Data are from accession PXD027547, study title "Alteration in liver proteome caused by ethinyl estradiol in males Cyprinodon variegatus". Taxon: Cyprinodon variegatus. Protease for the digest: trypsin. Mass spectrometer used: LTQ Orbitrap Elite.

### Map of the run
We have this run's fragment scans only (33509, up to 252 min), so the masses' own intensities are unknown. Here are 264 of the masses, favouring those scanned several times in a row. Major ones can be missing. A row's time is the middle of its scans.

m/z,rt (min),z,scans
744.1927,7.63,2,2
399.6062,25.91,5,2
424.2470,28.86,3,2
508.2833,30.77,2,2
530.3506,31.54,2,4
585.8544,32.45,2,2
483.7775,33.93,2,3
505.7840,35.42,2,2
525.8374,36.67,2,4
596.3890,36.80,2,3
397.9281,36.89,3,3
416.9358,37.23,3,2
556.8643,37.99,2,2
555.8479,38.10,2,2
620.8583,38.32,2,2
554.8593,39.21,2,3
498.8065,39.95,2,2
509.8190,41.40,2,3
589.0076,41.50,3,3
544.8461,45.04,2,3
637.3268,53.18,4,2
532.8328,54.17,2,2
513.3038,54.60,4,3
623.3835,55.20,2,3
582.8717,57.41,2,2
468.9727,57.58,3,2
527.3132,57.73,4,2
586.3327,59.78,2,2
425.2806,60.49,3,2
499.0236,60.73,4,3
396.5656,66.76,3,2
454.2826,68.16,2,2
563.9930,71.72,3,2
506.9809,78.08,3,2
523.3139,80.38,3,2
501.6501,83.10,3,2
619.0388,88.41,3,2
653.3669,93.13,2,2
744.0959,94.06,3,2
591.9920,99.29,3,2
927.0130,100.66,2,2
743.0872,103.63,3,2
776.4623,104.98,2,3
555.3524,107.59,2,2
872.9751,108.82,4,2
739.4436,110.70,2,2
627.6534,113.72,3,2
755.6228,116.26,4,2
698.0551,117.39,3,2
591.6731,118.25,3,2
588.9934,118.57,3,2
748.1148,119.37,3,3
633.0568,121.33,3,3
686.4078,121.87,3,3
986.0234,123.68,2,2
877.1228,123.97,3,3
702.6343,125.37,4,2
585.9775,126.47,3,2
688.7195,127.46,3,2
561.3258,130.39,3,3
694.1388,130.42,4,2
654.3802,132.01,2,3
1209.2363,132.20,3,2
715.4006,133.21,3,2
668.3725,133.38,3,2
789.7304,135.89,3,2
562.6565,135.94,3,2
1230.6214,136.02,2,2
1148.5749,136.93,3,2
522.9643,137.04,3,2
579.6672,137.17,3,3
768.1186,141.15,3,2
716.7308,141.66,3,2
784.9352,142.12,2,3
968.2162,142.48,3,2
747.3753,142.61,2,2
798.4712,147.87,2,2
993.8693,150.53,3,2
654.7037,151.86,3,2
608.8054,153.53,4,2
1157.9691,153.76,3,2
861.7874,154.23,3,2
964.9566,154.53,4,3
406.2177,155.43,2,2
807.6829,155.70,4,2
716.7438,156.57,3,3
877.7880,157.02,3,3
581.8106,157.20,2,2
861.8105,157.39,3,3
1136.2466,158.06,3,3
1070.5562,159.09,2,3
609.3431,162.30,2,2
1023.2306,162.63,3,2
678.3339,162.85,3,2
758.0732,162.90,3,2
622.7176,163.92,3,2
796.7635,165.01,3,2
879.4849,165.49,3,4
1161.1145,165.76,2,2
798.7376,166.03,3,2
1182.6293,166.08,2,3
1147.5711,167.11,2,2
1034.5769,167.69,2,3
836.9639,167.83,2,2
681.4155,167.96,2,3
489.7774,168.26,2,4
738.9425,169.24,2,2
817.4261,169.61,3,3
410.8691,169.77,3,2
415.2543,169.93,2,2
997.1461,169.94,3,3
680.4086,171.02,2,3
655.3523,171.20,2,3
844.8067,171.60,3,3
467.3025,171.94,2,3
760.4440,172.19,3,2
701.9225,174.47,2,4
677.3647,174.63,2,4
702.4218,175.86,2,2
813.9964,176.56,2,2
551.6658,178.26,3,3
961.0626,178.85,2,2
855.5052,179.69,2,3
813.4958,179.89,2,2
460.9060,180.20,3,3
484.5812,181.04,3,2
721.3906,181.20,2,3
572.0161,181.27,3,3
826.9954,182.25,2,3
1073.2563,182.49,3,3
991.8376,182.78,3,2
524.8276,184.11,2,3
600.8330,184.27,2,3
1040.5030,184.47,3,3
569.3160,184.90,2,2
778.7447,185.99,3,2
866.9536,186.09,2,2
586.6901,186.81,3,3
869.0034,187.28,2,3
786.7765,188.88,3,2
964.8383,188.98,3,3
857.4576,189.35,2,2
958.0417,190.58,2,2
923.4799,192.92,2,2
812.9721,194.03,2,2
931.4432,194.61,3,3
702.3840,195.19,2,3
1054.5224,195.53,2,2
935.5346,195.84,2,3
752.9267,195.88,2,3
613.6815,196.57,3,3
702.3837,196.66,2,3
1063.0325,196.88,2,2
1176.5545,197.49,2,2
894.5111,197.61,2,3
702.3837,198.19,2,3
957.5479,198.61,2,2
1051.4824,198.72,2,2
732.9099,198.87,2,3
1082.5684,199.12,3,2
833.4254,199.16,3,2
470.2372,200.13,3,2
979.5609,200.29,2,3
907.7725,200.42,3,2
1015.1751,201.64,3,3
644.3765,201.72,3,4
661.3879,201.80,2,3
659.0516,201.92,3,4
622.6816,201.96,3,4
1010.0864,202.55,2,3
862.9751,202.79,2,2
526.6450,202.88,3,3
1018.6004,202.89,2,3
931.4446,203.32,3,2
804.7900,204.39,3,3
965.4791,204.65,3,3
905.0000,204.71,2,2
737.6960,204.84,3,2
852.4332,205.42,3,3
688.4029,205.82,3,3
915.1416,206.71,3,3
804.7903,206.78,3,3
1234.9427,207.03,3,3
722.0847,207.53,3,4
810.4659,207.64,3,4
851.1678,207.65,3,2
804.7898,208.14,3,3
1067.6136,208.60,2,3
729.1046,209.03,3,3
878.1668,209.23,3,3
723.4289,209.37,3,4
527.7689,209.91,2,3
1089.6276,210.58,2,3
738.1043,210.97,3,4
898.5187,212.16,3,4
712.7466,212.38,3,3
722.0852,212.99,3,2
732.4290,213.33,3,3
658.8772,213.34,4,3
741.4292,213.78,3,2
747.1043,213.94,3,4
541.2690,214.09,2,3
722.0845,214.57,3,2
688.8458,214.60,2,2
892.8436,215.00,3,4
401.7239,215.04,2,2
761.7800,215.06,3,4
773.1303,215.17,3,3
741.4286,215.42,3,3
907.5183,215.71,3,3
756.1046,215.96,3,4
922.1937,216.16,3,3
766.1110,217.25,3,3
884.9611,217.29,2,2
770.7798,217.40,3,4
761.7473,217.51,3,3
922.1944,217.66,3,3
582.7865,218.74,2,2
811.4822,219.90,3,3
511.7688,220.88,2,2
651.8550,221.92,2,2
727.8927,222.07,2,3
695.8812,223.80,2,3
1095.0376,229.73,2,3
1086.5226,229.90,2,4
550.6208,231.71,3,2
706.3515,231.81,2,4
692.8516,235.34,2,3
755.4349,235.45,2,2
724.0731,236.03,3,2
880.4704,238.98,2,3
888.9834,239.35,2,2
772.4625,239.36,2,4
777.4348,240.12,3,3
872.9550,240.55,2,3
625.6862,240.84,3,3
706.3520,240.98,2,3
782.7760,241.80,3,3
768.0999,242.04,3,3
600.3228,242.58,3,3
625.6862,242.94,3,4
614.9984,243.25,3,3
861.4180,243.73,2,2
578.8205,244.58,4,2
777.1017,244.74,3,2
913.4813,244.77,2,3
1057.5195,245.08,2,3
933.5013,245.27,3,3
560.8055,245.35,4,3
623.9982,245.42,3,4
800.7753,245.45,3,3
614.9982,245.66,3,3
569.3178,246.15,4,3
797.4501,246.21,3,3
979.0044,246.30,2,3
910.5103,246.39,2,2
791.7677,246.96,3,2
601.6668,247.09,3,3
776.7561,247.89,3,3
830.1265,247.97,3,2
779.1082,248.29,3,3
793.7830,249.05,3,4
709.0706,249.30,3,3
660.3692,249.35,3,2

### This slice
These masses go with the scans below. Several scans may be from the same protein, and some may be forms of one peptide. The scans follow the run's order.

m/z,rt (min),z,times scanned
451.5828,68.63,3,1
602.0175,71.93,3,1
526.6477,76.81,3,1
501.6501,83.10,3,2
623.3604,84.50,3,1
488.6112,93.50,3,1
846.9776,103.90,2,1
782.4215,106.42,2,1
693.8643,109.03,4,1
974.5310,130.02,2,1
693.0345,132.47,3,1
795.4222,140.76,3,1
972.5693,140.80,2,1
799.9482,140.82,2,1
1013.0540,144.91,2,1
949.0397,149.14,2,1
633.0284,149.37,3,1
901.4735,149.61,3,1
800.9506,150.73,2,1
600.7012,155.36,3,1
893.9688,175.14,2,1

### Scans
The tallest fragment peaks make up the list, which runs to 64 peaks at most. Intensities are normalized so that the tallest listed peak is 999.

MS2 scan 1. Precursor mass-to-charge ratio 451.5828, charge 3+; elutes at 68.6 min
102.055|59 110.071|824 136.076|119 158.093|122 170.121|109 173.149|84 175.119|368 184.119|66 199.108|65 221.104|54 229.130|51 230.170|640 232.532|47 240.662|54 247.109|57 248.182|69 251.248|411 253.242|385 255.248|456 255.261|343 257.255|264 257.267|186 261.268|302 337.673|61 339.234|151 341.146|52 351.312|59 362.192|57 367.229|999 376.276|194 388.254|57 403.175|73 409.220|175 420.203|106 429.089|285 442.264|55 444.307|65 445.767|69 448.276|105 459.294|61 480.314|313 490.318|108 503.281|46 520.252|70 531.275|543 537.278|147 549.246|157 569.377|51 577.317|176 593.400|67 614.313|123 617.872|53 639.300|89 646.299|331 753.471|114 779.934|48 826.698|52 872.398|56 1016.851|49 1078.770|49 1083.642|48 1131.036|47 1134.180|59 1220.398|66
Match: (+229.16)-HLLNPENMR
Estimated confidence: very high, 99%
Could also be: none
Source protein: Presequence protease, mitochondrial (A0A3Q2GDE1)
Annotated peaks:
* 175.119 = y_1
* 420.203 = y_3
* 549.246 = y_4
* 646.299 = y_5
* 367.229 = b_1
* 184.119 = b_1^2
* 480.314 = b_2
* 240.662 = b_2^2
* 593.400 = b_3
* 158.093 = y_1-NH3
* 403.175 = y_3-NH3
* 339.234 = a_1
* 341.146 = NPE internal
* 102.055 = Imm-E
* 110.071 = Imm-H
* 230.170 = whole tag

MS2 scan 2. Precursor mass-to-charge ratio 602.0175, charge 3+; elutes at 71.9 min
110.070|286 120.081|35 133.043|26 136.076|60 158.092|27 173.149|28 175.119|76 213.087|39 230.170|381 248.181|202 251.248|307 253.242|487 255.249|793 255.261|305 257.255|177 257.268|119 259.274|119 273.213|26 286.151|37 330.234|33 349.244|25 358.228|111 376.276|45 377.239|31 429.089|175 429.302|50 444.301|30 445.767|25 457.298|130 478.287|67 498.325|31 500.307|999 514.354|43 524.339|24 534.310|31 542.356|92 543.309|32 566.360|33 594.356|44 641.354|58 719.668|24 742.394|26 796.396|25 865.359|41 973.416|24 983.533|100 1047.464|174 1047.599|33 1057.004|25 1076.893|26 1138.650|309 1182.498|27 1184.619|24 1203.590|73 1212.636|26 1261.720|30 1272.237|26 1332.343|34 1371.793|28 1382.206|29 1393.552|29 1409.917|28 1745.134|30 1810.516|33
Match: none found

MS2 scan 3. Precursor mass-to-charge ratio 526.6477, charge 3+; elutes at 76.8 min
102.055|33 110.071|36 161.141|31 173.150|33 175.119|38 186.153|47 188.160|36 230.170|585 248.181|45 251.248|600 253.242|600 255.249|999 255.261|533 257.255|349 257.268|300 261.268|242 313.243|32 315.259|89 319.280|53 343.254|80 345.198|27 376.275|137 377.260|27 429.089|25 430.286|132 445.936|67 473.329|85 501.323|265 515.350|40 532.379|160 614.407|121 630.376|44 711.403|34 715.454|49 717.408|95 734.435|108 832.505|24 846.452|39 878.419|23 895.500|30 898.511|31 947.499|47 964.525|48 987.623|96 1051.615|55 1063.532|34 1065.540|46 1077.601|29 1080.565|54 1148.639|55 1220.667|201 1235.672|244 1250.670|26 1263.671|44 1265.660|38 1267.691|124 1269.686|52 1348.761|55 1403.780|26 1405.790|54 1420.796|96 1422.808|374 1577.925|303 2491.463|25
Match: (+229.16)-ISALTESDRK(+229.16)
Estimated confidence: very high, 99%
Could also be: none
Source protein: Presequence protease, mitochondrial (A0A3Q2GDE1)
Annotated peaks:
* 376.275 = y_1
* 532.379 = y_2
* 734.435 = y_4
* 964.525 = y_6
* 1077.601 = y_7
* 1148.639 = y_8
* 1235.672 = y_9
* 343.254 = b_1
* 430.286 = b_2
* 501.323 = b_3
* 614.407 = b_4
* 715.454 = b_5
* 515.350 = y_2-NH3
* 630.376 = y_3-NH3
* 717.408 = y_4-NH3
* 846.452 = y_5-NH3
* 947.499 = y_6-NH3
* 315.259 = a_1
* 473.329 = a_3
* 1577.925 = precursor
* 102.055 = Imm-E
* 230.170 = whole tag

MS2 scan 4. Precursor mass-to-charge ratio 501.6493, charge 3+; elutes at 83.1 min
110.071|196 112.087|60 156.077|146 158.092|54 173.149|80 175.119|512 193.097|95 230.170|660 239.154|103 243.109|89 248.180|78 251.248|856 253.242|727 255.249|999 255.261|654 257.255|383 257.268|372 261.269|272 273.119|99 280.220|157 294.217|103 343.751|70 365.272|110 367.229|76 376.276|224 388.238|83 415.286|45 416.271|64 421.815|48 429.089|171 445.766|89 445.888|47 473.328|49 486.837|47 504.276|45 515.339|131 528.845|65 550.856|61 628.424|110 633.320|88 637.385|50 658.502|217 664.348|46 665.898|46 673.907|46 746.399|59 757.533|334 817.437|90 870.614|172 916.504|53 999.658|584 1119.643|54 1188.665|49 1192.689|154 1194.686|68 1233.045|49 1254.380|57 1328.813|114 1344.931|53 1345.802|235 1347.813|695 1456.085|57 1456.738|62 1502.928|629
Match: (+229.16)-K(+229.16)VALETLDR
Estimated confidence: very high, 99%
Could also be: none
Source protein: Serine/threonine-protein kinase TOR (A0A3Q2G8J7)
Annotated peaks:
* 175.119 = y_1
* 504.276 = y_4
* 633.320 = y_5
* 746.399 = y_6
* 817.437 = y_7
* 916.504 = y_8
* 294.217 = b_1^2
* 343.751 = b_2^2
* 757.533 = b_3
* 870.614 = b_4
* 999.658 = b_5
* 550.856 = b_6^2
* 1328.813 = b_8
* 158.092 = y_1-NH3
* 273.119 = y_2-NH3
* 658.502 = a_2
* 1502.928 = precursor
* 112.087 = Imm-R-NH3
* 230.170 = whole tag

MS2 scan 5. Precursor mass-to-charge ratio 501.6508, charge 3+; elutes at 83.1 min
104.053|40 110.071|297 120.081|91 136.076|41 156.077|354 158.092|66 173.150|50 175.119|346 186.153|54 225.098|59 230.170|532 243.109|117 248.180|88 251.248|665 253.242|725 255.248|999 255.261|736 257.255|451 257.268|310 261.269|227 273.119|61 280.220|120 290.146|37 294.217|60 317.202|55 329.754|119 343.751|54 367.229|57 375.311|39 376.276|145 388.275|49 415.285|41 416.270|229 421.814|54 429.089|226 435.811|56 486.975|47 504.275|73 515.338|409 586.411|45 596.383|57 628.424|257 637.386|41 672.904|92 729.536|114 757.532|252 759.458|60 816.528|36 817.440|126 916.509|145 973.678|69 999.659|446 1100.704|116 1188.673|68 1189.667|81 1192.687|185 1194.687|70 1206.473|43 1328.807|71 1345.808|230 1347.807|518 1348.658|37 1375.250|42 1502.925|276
The same precursor as scan 4 and at about the same time. Shared peaks include that scan's b_2^2, b_3, b_5, b_8, y_1, y_4, y_7 and y_8.
Match: (+229.16)-K(+229.16)VALETLDR
Estimated confidence: very high, 99%
Could also be: none
Source protein: Serine/threonine-protein kinase TOR (A0A3Q2G8J7)
Annotated peaks:
* 175.119 = y_1
* 290.146 = y_2
* 504.275 = y_4
* 817.440 = y_7
* 916.509 = y_8
* 294.217 = b_1^2
* 343.751 = b_2^2
* 757.532 = b_3
* 435.811 = b_4^2
* 999.659 = b_5
* 1100.704 = b_6
* 1328.807 = b_8
* 158.092 = y_1-NH3
* 273.119 = y_2-NH3
* 729.536 = a_3
* 1502.925 = precursor
* 230.170 = whole tag

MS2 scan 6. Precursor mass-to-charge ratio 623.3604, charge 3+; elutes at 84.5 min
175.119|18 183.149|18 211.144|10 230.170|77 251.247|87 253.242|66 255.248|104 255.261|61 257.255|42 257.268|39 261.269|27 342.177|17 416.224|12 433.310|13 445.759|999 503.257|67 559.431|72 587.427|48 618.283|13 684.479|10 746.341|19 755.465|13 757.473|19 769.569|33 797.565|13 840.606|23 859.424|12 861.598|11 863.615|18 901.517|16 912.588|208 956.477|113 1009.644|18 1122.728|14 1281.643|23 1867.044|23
Match: (+229.16)-K(+229.16)PLDPLQDSGPSR
Estimated confidence: very high, 99%
Could also be: none
Source protein: Presequence protease, mitochondrial (A0A3Q2GDE1)
Annotated peaks:
* 175.119 = y_1
* 416.224 = y_4
* 503.257 = y_5
* 618.283 = y_6
* 746.341 = y_7
* 859.424 = y_8
* 956.477 = y_9
* 1281.643 = y_12
* 587.427 = b_1
* 684.479 = b_2
* 797.565 = b_3
* 912.588 = b_4
* 1009.644 = b_5
* 1122.728 = b_6
* 342.177 = y_3-NH3
* 559.431 = a_1
* 769.569 = a_3
* 230.170 = whole tag

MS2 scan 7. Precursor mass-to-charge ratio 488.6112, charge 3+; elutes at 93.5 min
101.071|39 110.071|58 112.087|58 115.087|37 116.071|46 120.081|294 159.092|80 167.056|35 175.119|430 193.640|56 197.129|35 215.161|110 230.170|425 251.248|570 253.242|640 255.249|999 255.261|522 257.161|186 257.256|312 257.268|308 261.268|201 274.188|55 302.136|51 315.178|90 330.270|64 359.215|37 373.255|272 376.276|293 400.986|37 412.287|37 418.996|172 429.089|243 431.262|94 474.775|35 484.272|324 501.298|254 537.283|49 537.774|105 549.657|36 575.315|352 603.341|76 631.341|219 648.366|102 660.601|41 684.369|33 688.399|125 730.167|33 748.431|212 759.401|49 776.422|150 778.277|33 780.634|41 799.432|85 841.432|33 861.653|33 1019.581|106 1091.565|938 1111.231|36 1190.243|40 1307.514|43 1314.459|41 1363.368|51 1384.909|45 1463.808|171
Match: (+229.16)-RDFQLSDVVR
Estimated confidence: very high, 99%
Could also be: none
Source protein: allantoinase (A0A3Q2G0D7)
Annotated peaks:
* 175.119 = y_1
* 274.188 = y_2
* 373.255 = y_3
* 575.315 = y_5
* 688.399 = y_6
* 193.640 = b_1^2
* 501.298 = b_2
* 648.366 = b_3
* 776.422 = b_4
* 1091.565 = b_7
* 257.161 = y_2-NH3
* 799.432 = y_7-NH3
* 484.272 = b_2-NH3
* 631.341 = b_3-NH3
* 759.401 = b_4-NH3
* 537.283 = b_7-H2O^2
* 537.774 = b_7-NH3^2
* 748.431 = a_4
* 1463.808 = precursor
* 302.136 = SDV internal
* 101.071 = Imm-Q
* 112.087 = Imm-R-NH3
* 120.081 = Imm-F
* 230.170 = whole tag

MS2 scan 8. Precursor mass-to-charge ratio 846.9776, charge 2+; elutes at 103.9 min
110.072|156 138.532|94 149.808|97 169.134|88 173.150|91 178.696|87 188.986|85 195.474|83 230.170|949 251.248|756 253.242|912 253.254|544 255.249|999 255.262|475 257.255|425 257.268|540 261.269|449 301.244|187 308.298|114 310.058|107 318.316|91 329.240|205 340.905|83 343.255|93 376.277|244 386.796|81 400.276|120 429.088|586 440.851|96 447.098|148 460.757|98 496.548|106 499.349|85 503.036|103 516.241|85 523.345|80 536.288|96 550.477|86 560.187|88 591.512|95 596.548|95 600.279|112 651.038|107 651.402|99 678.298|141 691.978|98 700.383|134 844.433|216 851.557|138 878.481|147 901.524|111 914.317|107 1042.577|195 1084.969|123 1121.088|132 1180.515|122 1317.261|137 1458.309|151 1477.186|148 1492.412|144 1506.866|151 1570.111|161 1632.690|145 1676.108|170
Match: unassigned

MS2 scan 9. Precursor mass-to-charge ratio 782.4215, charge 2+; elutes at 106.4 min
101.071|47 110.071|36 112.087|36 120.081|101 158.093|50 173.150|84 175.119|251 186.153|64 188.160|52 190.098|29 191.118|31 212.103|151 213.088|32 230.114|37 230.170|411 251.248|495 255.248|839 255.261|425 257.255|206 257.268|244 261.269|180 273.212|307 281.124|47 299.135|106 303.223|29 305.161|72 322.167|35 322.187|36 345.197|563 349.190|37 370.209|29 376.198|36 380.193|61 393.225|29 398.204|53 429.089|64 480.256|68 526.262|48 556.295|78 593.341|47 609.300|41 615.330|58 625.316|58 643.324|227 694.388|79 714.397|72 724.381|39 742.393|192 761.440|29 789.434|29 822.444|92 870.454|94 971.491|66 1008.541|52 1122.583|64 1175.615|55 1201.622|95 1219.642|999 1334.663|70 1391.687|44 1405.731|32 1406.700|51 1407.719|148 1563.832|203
Match: (+229.16)-DPNSVQTLSAFR
Estimated confidence: very high, 99%
Could also be: none
Source protein: Presequence protease, mitochondrial (A0A3Q2GDE1)
Annotated peaks:
* 175.119 = y_1
* 322.187 = y_2
* 393.225 = y_3
* 480.256 = y_4
* 593.341 = y_5
* 694.388 = y_6
* 822.444 = y_7
* 1008.541 = y_9
* 1122.583 = y_10
* 1219.642 = y_11
* 345.197 = b_1
* 556.295 = b_3
* 643.324 = b_4
* 742.393 = b_5
* 870.454 = b_6
* 971.491 = b_7
* 158.093 = y_1-NH3
* 305.161 = y_2-NH3
* 376.198 = y_3-NH3
* 1201.622 = y_11-H2O
* 625.316 = b_4-H2O
* 724.381 = b_5-H2O
* 615.330 = a_4
* 714.397 = a_5
* 1563.832 = precursor
* 212.103 = PN internal
* 230.114 = QT internal
* 281.124 = PNS-H2O internal
* 299.135 = PNS internal
* 398.204 = PNSV internal
* 526.262 = PNSVQ internal
* 101.071 = Imm-Q
* 112.087 = Imm-R-NH3
* 120.081 = Imm-F
* 230.170 = whole tag

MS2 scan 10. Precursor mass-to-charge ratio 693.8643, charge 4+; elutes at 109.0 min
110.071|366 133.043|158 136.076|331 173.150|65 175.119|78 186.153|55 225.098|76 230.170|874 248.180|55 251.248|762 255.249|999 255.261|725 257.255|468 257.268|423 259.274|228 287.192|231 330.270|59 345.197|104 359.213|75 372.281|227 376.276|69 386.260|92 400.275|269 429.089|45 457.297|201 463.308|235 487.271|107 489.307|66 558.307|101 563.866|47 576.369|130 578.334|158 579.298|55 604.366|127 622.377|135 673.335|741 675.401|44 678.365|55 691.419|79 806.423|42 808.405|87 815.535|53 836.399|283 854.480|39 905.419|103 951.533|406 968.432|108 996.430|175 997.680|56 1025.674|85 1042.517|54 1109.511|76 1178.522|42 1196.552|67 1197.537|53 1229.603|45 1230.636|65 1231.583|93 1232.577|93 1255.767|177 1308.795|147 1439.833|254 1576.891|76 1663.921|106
Match: (+229.16)-EQADYC(+57.02)LSHMK(+229.16)PYLDSK(+229.16)
Estimated confidence: very high, 99%
Could also be: none
Source protein: EF-hand domain-containing protein (A0A3Q2FM16)
Annotated peaks:
* 376.276 = y_1
* 463.308 = y_2
* 578.334 = y_3
* 691.419 = y_4
* 854.480 = y_5
* 951.533 = y_6
* 1308.795 = y_7
* 1439.833 = y_8
* 1576.891 = y_9
* 1663.921 = y_10
* 359.213 = b_1
* 487.271 = b_2
* 558.307 = b_3
* 673.335 = b_4
* 836.399 = b_5
* 996.430 = b_6
* 1109.511 = b_7
* 1196.552 = b_8
* 808.405 = a_5
* 968.432 = a_6
* 110.071 = Imm-H
* 133.043 = Imm-C(cam)
* 136.076 = Imm-Y
* 230.170 = whole tag

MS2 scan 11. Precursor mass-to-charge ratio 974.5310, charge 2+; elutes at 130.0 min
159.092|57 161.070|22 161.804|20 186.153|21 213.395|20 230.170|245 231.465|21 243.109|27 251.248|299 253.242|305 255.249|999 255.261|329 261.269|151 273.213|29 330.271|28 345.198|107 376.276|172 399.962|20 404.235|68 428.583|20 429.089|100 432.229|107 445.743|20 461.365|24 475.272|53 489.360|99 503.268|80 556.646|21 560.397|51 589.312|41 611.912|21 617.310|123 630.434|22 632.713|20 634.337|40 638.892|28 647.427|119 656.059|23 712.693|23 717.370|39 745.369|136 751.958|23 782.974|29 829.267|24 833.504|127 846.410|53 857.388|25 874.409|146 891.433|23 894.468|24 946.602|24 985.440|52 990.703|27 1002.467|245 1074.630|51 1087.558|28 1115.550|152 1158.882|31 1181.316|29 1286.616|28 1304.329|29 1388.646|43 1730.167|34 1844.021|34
Match: (+229.16)-DSANQEQLWSALK(+229.16)
Estimated confidence: very high, 99%
Could also be: none
Source protein: allantoinase (A0A3Q2G0D7)
Annotated peaks:
* 376.276 = y_1
* 489.360 = y_2
* 560.397 = y_3
* 647.427 = y_4
* 833.504 = y_5
* 946.602 = y_6
* 345.198 = b_1
* 432.229 = b_2
* 503.268 = b_3
* 617.310 = b_4
* 745.369 = b_5
* 874.409 = b_6
* 1002.467 = b_7
* 1115.550 = b_8
* 857.388 = b_6-NH3
* 985.440 = b_7-NH3
* 404.235 = a_2
* 475.272 = a_3
* 589.312 = a_4
* 717.370 = a_5
* 846.410 = a_6
* 1087.558 = a_8
* 159.092 = Imm-W
* 230.170 = whole tag

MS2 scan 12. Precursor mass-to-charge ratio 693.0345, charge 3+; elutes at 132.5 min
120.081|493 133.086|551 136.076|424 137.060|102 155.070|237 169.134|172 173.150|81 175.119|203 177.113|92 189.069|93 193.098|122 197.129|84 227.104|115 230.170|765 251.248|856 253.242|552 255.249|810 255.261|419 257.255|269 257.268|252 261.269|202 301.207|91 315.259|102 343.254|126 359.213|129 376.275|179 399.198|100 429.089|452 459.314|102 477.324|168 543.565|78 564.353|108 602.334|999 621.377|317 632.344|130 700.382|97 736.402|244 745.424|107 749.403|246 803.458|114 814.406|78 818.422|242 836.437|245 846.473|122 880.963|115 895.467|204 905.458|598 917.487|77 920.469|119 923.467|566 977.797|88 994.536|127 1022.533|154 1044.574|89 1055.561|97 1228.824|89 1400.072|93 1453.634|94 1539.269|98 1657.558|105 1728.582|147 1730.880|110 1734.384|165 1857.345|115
Match: (+229.16)-IGSDFSSVVGYDGSTK(+229.16)
Estimated confidence: very high, 99%
Could also be: none
Source protein: Presequence protease, mitochondrial (A0A3Q2GDE1)
Annotated peaks:
* 376.275 = y_1
* 477.324 = y_2
* 564.353 = y_3
* 621.377 = y_4
* 736.402 = y_5
* 1055.561 = y_8
* 343.254 = b_1
* 602.334 = b_4
* 749.403 = b_5
* 836.437 = b_6
* 923.467 = b_7
* 1022.533 = b_8
* 818.422 = b_6-H2O
* 905.458 = b_7-H2O
* 315.259 = a_1
* 459.314 = a_3
* 895.467 = a_7
* 994.536 = a_8
* 120.081 = Imm-F
* 136.076 = Imm-Y
* 230.170 = whole tag

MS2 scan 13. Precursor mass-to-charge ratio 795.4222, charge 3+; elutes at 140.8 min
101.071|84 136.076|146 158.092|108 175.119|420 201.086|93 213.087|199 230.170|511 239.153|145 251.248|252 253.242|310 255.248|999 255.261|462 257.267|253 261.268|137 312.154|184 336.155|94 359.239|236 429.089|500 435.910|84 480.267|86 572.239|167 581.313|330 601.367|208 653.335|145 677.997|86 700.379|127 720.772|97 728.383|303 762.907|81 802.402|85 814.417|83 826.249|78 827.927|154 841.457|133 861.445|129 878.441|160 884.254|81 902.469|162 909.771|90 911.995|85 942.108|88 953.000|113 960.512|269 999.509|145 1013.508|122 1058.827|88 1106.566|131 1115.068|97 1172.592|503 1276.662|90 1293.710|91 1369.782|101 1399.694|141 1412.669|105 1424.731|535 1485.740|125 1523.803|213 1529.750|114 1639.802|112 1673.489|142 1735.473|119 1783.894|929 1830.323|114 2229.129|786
Match: (+229.16)-YSTFLQSRPDVMEIEAIR
Estimated confidence: very high, 99%
Could also be: none
Source protein: allantoinase (A0A3Q2G0D7)
Annotated peaks:
* 175.119 = y_1
* 359.239 = y_3
* 601.367 = y_5
* 861.445 = y_7
* 960.512 = y_8
* 1172.592 = y_10
* 902.469 = y_15^2
* 953.000 = y_16^2
* 480.267 = b_2
* 581.313 = b_3
* 728.383 = b_4
* 841.457 = b_5
* 1424.731 = b_10
* 1523.803 = b_11
* 827.927 = b_12^2
* 1783.894 = b_13
* 1013.508 = b_15^2
* 158.092 = y_1-NH3
* 312.154 = PDV internal
* 336.155 = STF internal
* 572.239 = PDVME internal
* 101.071 = Imm-Q
* 136.076 = Imm-Y
* 230.170 = whole tag

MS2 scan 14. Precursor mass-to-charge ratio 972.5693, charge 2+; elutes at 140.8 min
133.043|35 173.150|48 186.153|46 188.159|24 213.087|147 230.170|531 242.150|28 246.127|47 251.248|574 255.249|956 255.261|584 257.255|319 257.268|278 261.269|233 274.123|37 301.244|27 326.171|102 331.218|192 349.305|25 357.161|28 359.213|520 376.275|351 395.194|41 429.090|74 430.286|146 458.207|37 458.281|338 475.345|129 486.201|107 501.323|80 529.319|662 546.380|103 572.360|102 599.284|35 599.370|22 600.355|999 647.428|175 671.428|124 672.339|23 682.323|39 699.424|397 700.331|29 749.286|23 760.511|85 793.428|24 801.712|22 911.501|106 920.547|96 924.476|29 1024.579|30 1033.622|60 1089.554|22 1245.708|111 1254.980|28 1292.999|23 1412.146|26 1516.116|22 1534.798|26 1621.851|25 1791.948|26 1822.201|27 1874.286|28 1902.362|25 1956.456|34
Match: (+229.16)-EVAAVPDLC(+57.02)LTAVK(+229.16)
Estimated confidence: very high, 99%
Could also be: none
Source protein: Presequence protease, mitochondrial (A0A3Q2GDE1)
Annotated peaks:
* 376.275 = y_1
* 475.345 = y_2
* 546.380 = y_3
* 647.428 = y_4
* 760.511 = y_5
* 920.547 = y_6
* 1033.622 = y_7
* 1245.708 = y_9
* 359.213 = b_1
* 458.281 = b_2
* 529.319 = b_3
* 600.355 = b_4
* 699.424 = b_5
* 911.501 = b_7
* 1024.579 = b_8
* 331.218 = a_1
* 430.286 = a_2
* 501.323 = a_3
* 572.360 = a_4
* 671.428 = a_5
* 213.087 = PD internal
* 242.150 = VAA internal
* 246.127 = LC(+57.02)-CO internal
* 274.123 = LC(+57.02) internal
* 326.171 = PDL internal
* 486.201 = PDLC(+57.02) internal
* 599.284 = PDLC(+57.02)L internal
* 700.331 = PDLC(+57.02)LT internal
* 133.043 = Imm-C(cam)
* 230.170 = whole tag

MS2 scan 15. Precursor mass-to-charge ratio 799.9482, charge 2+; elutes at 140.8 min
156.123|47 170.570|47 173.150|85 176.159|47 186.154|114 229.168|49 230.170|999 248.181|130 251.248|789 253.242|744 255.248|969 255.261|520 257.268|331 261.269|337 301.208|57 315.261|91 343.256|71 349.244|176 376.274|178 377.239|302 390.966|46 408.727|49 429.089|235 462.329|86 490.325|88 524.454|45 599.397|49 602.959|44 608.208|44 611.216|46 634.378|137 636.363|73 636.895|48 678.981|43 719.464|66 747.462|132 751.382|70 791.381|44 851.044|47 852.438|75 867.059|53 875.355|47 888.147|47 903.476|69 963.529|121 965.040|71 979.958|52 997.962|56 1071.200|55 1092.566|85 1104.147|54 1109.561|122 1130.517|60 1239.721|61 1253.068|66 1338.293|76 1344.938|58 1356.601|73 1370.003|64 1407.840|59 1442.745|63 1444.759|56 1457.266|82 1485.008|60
Match: (+229.16)-FLSGITDEMK(+229.16)
Estimated confidence: very high, 99%
Could also be: none
Source protein: Presequence protease, mitochondrial (A0A3Q2GDE1)
Annotated peaks:
* 376.274 = y_1
* 636.363 = y_3
* 751.382 = y_4
* 852.438 = y_5
* 1109.561 = y_8
* 377.239 = b_1
* 490.325 = b_2
* 634.378 = b_4
* 747.462 = b_5
* 963.529 = b_7
* 1092.566 = b_8
* 349.244 = a_1
* 462.329 = a_2
* 719.464 = a_5
* 230.170 = whole tag

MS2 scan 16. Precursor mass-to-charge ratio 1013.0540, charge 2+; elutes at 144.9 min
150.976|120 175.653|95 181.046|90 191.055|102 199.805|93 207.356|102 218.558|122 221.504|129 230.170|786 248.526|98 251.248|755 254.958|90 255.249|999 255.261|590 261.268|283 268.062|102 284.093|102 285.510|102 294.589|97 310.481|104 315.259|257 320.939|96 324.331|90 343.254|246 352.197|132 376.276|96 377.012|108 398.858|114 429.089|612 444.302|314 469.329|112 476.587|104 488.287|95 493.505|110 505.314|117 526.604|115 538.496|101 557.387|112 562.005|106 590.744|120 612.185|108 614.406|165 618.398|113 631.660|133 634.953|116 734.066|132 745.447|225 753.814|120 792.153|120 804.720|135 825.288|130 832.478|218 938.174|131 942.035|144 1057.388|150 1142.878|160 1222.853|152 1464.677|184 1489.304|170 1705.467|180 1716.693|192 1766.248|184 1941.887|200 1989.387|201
Match: (+229.16)-LTLGMSPDEAYLEK(+229.16)
Estimated confidence: very high, 99%
Could also be: none
Source protein: Presequence protease, mitochondrial (A0A3Q2GDE1)
Annotated peaks:
* 376.276 = y_1
* 505.314 = y_2
* 618.398 = y_3
* 343.254 = b_1
* 444.302 = b_2
* 557.387 = b_3
* 614.406 = b_4
* 745.447 = b_5
* 832.478 = b_6
* 488.287 = y_2-NH3
* 315.259 = a_1
* 230.170 = whole tag

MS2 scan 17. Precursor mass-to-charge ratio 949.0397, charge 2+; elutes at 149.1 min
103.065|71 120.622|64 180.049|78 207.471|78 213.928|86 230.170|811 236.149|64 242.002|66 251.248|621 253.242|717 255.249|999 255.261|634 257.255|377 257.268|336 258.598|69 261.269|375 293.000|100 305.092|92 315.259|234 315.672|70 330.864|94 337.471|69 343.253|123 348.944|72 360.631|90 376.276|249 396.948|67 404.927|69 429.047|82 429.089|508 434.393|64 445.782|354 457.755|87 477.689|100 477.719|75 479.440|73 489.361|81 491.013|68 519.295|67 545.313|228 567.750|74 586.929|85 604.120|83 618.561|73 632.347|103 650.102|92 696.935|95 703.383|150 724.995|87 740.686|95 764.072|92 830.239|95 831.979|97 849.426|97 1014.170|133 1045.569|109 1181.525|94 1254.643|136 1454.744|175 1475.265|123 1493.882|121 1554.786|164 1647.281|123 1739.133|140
Match: (+229.16)-ISDSATQLESFIK(+229.16)
Estimated confidence: high, 90%
Could also be: none
Source protein: Presequence protease, mitochondrial (A0A3Q2GDE1)
Annotated peaks:
* 376.276 = y_1
* 489.361 = y_2
* 343.253 = b_1
* 545.313 = b_3
* 632.347 = b_4
* 703.383 = b_5
* 1045.569 = b_8
* 315.259 = a_1
* 230.170 = whole tag

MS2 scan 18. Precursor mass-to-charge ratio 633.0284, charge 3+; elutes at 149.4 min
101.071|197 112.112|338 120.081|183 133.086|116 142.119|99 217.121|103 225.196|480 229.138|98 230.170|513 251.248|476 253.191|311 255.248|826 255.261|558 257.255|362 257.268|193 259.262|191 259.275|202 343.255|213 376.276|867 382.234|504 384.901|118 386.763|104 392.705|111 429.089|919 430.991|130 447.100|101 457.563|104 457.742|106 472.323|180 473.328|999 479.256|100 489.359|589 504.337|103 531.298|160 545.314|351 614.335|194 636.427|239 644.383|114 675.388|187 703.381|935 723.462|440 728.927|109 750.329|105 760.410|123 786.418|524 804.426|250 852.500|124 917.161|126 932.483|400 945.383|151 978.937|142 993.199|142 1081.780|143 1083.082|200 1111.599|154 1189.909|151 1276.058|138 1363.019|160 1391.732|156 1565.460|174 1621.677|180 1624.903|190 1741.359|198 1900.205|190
Same neutral mass as scan 17, in a different charge state and at about the same time. Recurring here: scan 17's b_1, b_3, b_5, y_1 and y_2.
Match: (+229.16)-ISDSATQLESFIK(+229.16)
Estimated confidence: very high, 99%
Could also be: none
Source protein: Presequence protease, mitochondrial (A0A3Q2GDE1)
Annotated peaks:
* 376.276 = y_1
* 489.359 = y_2
* 636.427 = y_3
* 723.462 = y_4
* 852.500 = y_5
* 343.255 = b_1
* 545.314 = b_3
* 703.381 = b_5
* 804.426 = b_6
* 932.483 = b_7
* 614.335 = b_4-H2O
* 786.418 = b_6-H2O
* 675.388 = a_5
* 101.071 = Imm-Q
* 120.081 = Imm-F
* 230.170 = whole tag

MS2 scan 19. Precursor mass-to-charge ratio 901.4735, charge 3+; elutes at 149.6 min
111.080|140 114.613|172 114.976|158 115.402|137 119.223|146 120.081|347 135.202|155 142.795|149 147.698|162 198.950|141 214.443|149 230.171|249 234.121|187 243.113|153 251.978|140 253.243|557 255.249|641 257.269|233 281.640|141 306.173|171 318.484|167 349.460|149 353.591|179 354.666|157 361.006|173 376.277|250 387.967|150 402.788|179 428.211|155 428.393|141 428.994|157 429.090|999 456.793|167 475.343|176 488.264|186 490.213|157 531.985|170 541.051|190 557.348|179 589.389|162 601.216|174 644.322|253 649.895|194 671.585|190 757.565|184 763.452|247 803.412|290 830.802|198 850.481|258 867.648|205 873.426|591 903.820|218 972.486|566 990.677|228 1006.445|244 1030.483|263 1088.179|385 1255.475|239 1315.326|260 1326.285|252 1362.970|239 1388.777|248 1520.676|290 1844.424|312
Match: (+229.16)-GGGQDATGVFTDAGLLYSSSGGVK(+229.16)
Estimated confidence: high, 90%
Could also be: none
Source protein: Complement component c3b, tandem duplicate 2 (A0A3Q2CWB6)
Annotated peaks:
* 376.277 = y_1
* 475.343 = y_2
* 589.389 = y_4
* 763.452 = y_6
* 850.481 = y_7
* 644.322 = b_5
* 873.426 = b_8
* 972.486 = b_9
* 120.081 = Imm-F
* 230.171 = whole tag

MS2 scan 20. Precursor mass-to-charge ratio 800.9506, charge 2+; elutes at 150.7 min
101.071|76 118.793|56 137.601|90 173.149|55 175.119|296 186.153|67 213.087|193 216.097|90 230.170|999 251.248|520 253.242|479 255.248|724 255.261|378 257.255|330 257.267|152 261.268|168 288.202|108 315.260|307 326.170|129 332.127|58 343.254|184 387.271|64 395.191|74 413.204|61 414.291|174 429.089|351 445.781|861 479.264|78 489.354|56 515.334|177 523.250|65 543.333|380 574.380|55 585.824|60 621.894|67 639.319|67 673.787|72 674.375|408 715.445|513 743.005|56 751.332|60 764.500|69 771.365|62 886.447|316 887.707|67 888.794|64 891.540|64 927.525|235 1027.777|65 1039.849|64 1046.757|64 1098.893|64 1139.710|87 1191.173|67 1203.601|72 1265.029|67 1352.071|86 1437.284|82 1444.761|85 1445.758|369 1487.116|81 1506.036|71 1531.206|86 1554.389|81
Match: (+229.16)-IAEMPDLSQVIR
Estimated confidence: very high, 99%
Could also be: none
Source protein: Presequence protease, mitochondrial (A0A3Q2GDE1)
Annotated peaks:
* 175.119 = y_1
* 288.202 = y_2
* 387.271 = y_3
* 515.334 = y_4
* 715.445 = y_6
* 927.525 = y_8
* 343.254 = b_1
* 414.291 = b_2
* 543.333 = b_3
* 674.375 = b_4
* 886.447 = b_6
* 315.260 = a_1
* 326.170 = PDL internal
* 332.127 = AEM internal
* 413.204 = PDLS internal
* 101.071 = Imm-Q
* 230.170 = whole tag

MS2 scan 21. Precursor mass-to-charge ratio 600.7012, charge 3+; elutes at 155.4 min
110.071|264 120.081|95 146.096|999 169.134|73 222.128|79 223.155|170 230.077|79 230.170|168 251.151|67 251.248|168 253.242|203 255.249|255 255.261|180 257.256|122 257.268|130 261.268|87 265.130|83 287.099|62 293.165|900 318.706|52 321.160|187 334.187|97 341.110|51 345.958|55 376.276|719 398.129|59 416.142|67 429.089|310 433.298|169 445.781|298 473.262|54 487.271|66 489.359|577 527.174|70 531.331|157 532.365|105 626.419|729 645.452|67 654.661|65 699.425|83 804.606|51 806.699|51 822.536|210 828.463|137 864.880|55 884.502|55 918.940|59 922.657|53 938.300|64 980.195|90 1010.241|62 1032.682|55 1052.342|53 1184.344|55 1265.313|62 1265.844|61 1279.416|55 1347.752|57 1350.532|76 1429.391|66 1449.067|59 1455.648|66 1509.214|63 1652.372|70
Match: (+229.16)-SITPAEIDVLVGK(+229.16)
Estimated confidence: high, 90%
Could also be: none
Source protein: Profilin (A0A3Q2DDB5)
Annotated peaks:
* 376.276 = y_1
* 433.298 = y_2
* 532.365 = y_3
* 645.452 = y_4
* 531.331 = b_3
* 699.425 = b_5
* 828.463 = b_6
* 230.170 = whole tag

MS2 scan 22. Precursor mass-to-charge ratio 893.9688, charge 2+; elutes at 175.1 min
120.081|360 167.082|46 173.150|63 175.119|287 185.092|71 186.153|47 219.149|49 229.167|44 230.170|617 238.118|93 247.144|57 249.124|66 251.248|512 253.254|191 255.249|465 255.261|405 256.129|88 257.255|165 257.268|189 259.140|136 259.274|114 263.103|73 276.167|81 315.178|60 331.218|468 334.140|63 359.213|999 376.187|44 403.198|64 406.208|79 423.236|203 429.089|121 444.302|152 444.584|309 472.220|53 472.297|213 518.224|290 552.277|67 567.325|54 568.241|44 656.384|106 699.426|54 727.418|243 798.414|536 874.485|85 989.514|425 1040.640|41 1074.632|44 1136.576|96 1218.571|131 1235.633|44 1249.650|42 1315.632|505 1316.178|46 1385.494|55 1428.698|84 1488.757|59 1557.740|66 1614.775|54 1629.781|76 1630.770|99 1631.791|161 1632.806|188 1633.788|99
Match: (+229.16)-ELPSAFDFVEFTR
Estimated confidence: very high, 99%
Could also be: none
Source protein: EF-hand domain-containing protein (A0A3Q2FM16)
Annotated peaks:
* 175.119 = y_1
* 276.167 = y_2
* 423.236 = y_3
* 552.277 = y_4
* 798.414 = y_6
* 1218.571 = y_10
* 1315.632 = y_11
* 359.213 = b_1
* 472.297 = b_2
* 656.384 = b_4
* 727.418 = b_5
* 874.485 = b_6
* 989.514 = b_7
* 1136.576 = b_8
* 259.140 = y_2-NH3
* 406.208 = y_3-NH3
* 331.218 = a_1
* 444.302 = a_2
* 699.426 = a_5
* 167.082 = PS-H2O internal
* 185.092 = PS internal
* 219.149 = FV-CO internal
* 238.118 = PSA-H2O internal
* 247.144 = FV internal
* 249.124 = FT internal
* 256.129 = PSA internal
* 263.103 = FD internal
* 334.140 = AFD internal
* 376.187 = FVE internal
* 403.198 = PSAF internal
* 518.224 = PSAFD internal
* 120.081 = Imm-F
* 230.170 = whole tag

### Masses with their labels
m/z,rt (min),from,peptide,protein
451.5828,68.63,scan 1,(+229.16)-HLLNPENMR,"Presequence protease, mitochondrial (A0A3Q2GDE1)"
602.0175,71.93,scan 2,unassigned,-
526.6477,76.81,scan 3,(+229.16)-ISALTESDRK(+229.16),"Presequence protease, mitochondrial (A0A3Q2GDE1)"
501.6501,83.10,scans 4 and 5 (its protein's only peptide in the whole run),(+229.16)-K(+229.16)VALETLDR,Serine/threonine-protein kinase TOR (A0A3Q2G8J7) (rests on one peptide)
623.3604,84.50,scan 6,(+229.16)-K(+229.16)PLDPLQDSGPSR,"Presequence protease, mitochondrial (A0A3Q2GDE1)"
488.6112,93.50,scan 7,(+229.16)-RDFQLSDVVR,allantoinase (A0A3Q2G0D7)
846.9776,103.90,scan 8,unassigned,-
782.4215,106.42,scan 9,(+229.16)-DPNSVQTLSAFR,"Presequence protease, mitochondrial (A0A3Q2GDE1)"
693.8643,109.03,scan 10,(+229.16)-EQADYC(+57.02)LSHMK(+229.16)PYLDSK(+229.16),EF-hand domain-containing protein (A0A3Q2FM16)
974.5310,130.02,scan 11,(+229.16)-DSANQEQLWSALK(+229.16),allantoinase (A0A3Q2G0D7)
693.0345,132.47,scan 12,(+229.16)-IGSDFSSVVGYDGSTK(+229.16),"Presequence protease, mitochondrial (A0A3Q2GDE1)"
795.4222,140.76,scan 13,(+229.16)-YSTFLQSRPDVMEIEAIR,allantoinase (A0A3Q2G0D7)
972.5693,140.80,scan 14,(+229.16)-EVAAVPDLC(+57.02)LTAVK(+229.16),"Presequence protease, mitochondrial (A0A3Q2GDE1)"
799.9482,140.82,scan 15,(+229.16)-FLSGITDEMK(+229.16),"Presequence protease, mitochondrial (A0A3Q2GDE1)"
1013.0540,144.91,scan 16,(+229.16)-LTLGMSPDEAYLEK(+229.16),"Presequence protease, mitochondrial (A0A3Q2GDE1)"
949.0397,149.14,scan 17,(+229.16)-ISDSATQLESFIK(+229.16),"Presequence protease, mitochondrial (A0A3Q2GDE1)"
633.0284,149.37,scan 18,(+229.16)-ISDSATQLESFIK(+229.16),"Presequence protease, mitochondrial (A0A3Q2GDE1)"
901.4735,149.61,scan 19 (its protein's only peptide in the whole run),(+229.16)-GGGQDATGVFTDAGLLYSSSGGVK(+229.16),"Complement component c3b, tandem duplicate 2 (A0A3Q2CWB6) (rests on one peptide)"
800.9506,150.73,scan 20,(+229.16)-IAEMPDLSQVIR,"Presequence protease, mitochondrial (A0A3Q2GDE1)"
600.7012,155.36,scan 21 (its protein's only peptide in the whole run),(+229.16)-SITPAEIDVLVGK(+229.16),Profilin (A0A3Q2DDB5) (rests on one peptide)
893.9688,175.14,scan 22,(+229.16)-ELPSAFDFVEFTR,EF-hand domain-containing protein (A0A3Q2FM16)

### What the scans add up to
- Scans 1, 3, 6, 9, 12, 14, 15, 16, 17, 18 and 20: 10 peptides of Presequence protease, mitochondrial (A0A3Q2GDE1). These scans cover residues 51-64, 368-383, 498-511, 524-533, 749-760, 768-776, 786-798, 817-829, 914-925 and 966-975 of its 1026 residues.
- Scans 7, 11 and 13: 3 peptides of allantoinase (A0A3Q2G0D7). These scans cover residues 208-225, 293-305 and 355-364 of its 460 residues.
- Scans 10 and 22: 2 peptides of EF-hand domain-containing protein (A0A3Q2FM16). These scans cover residues 367-383 and 386-398 of its 403 residues.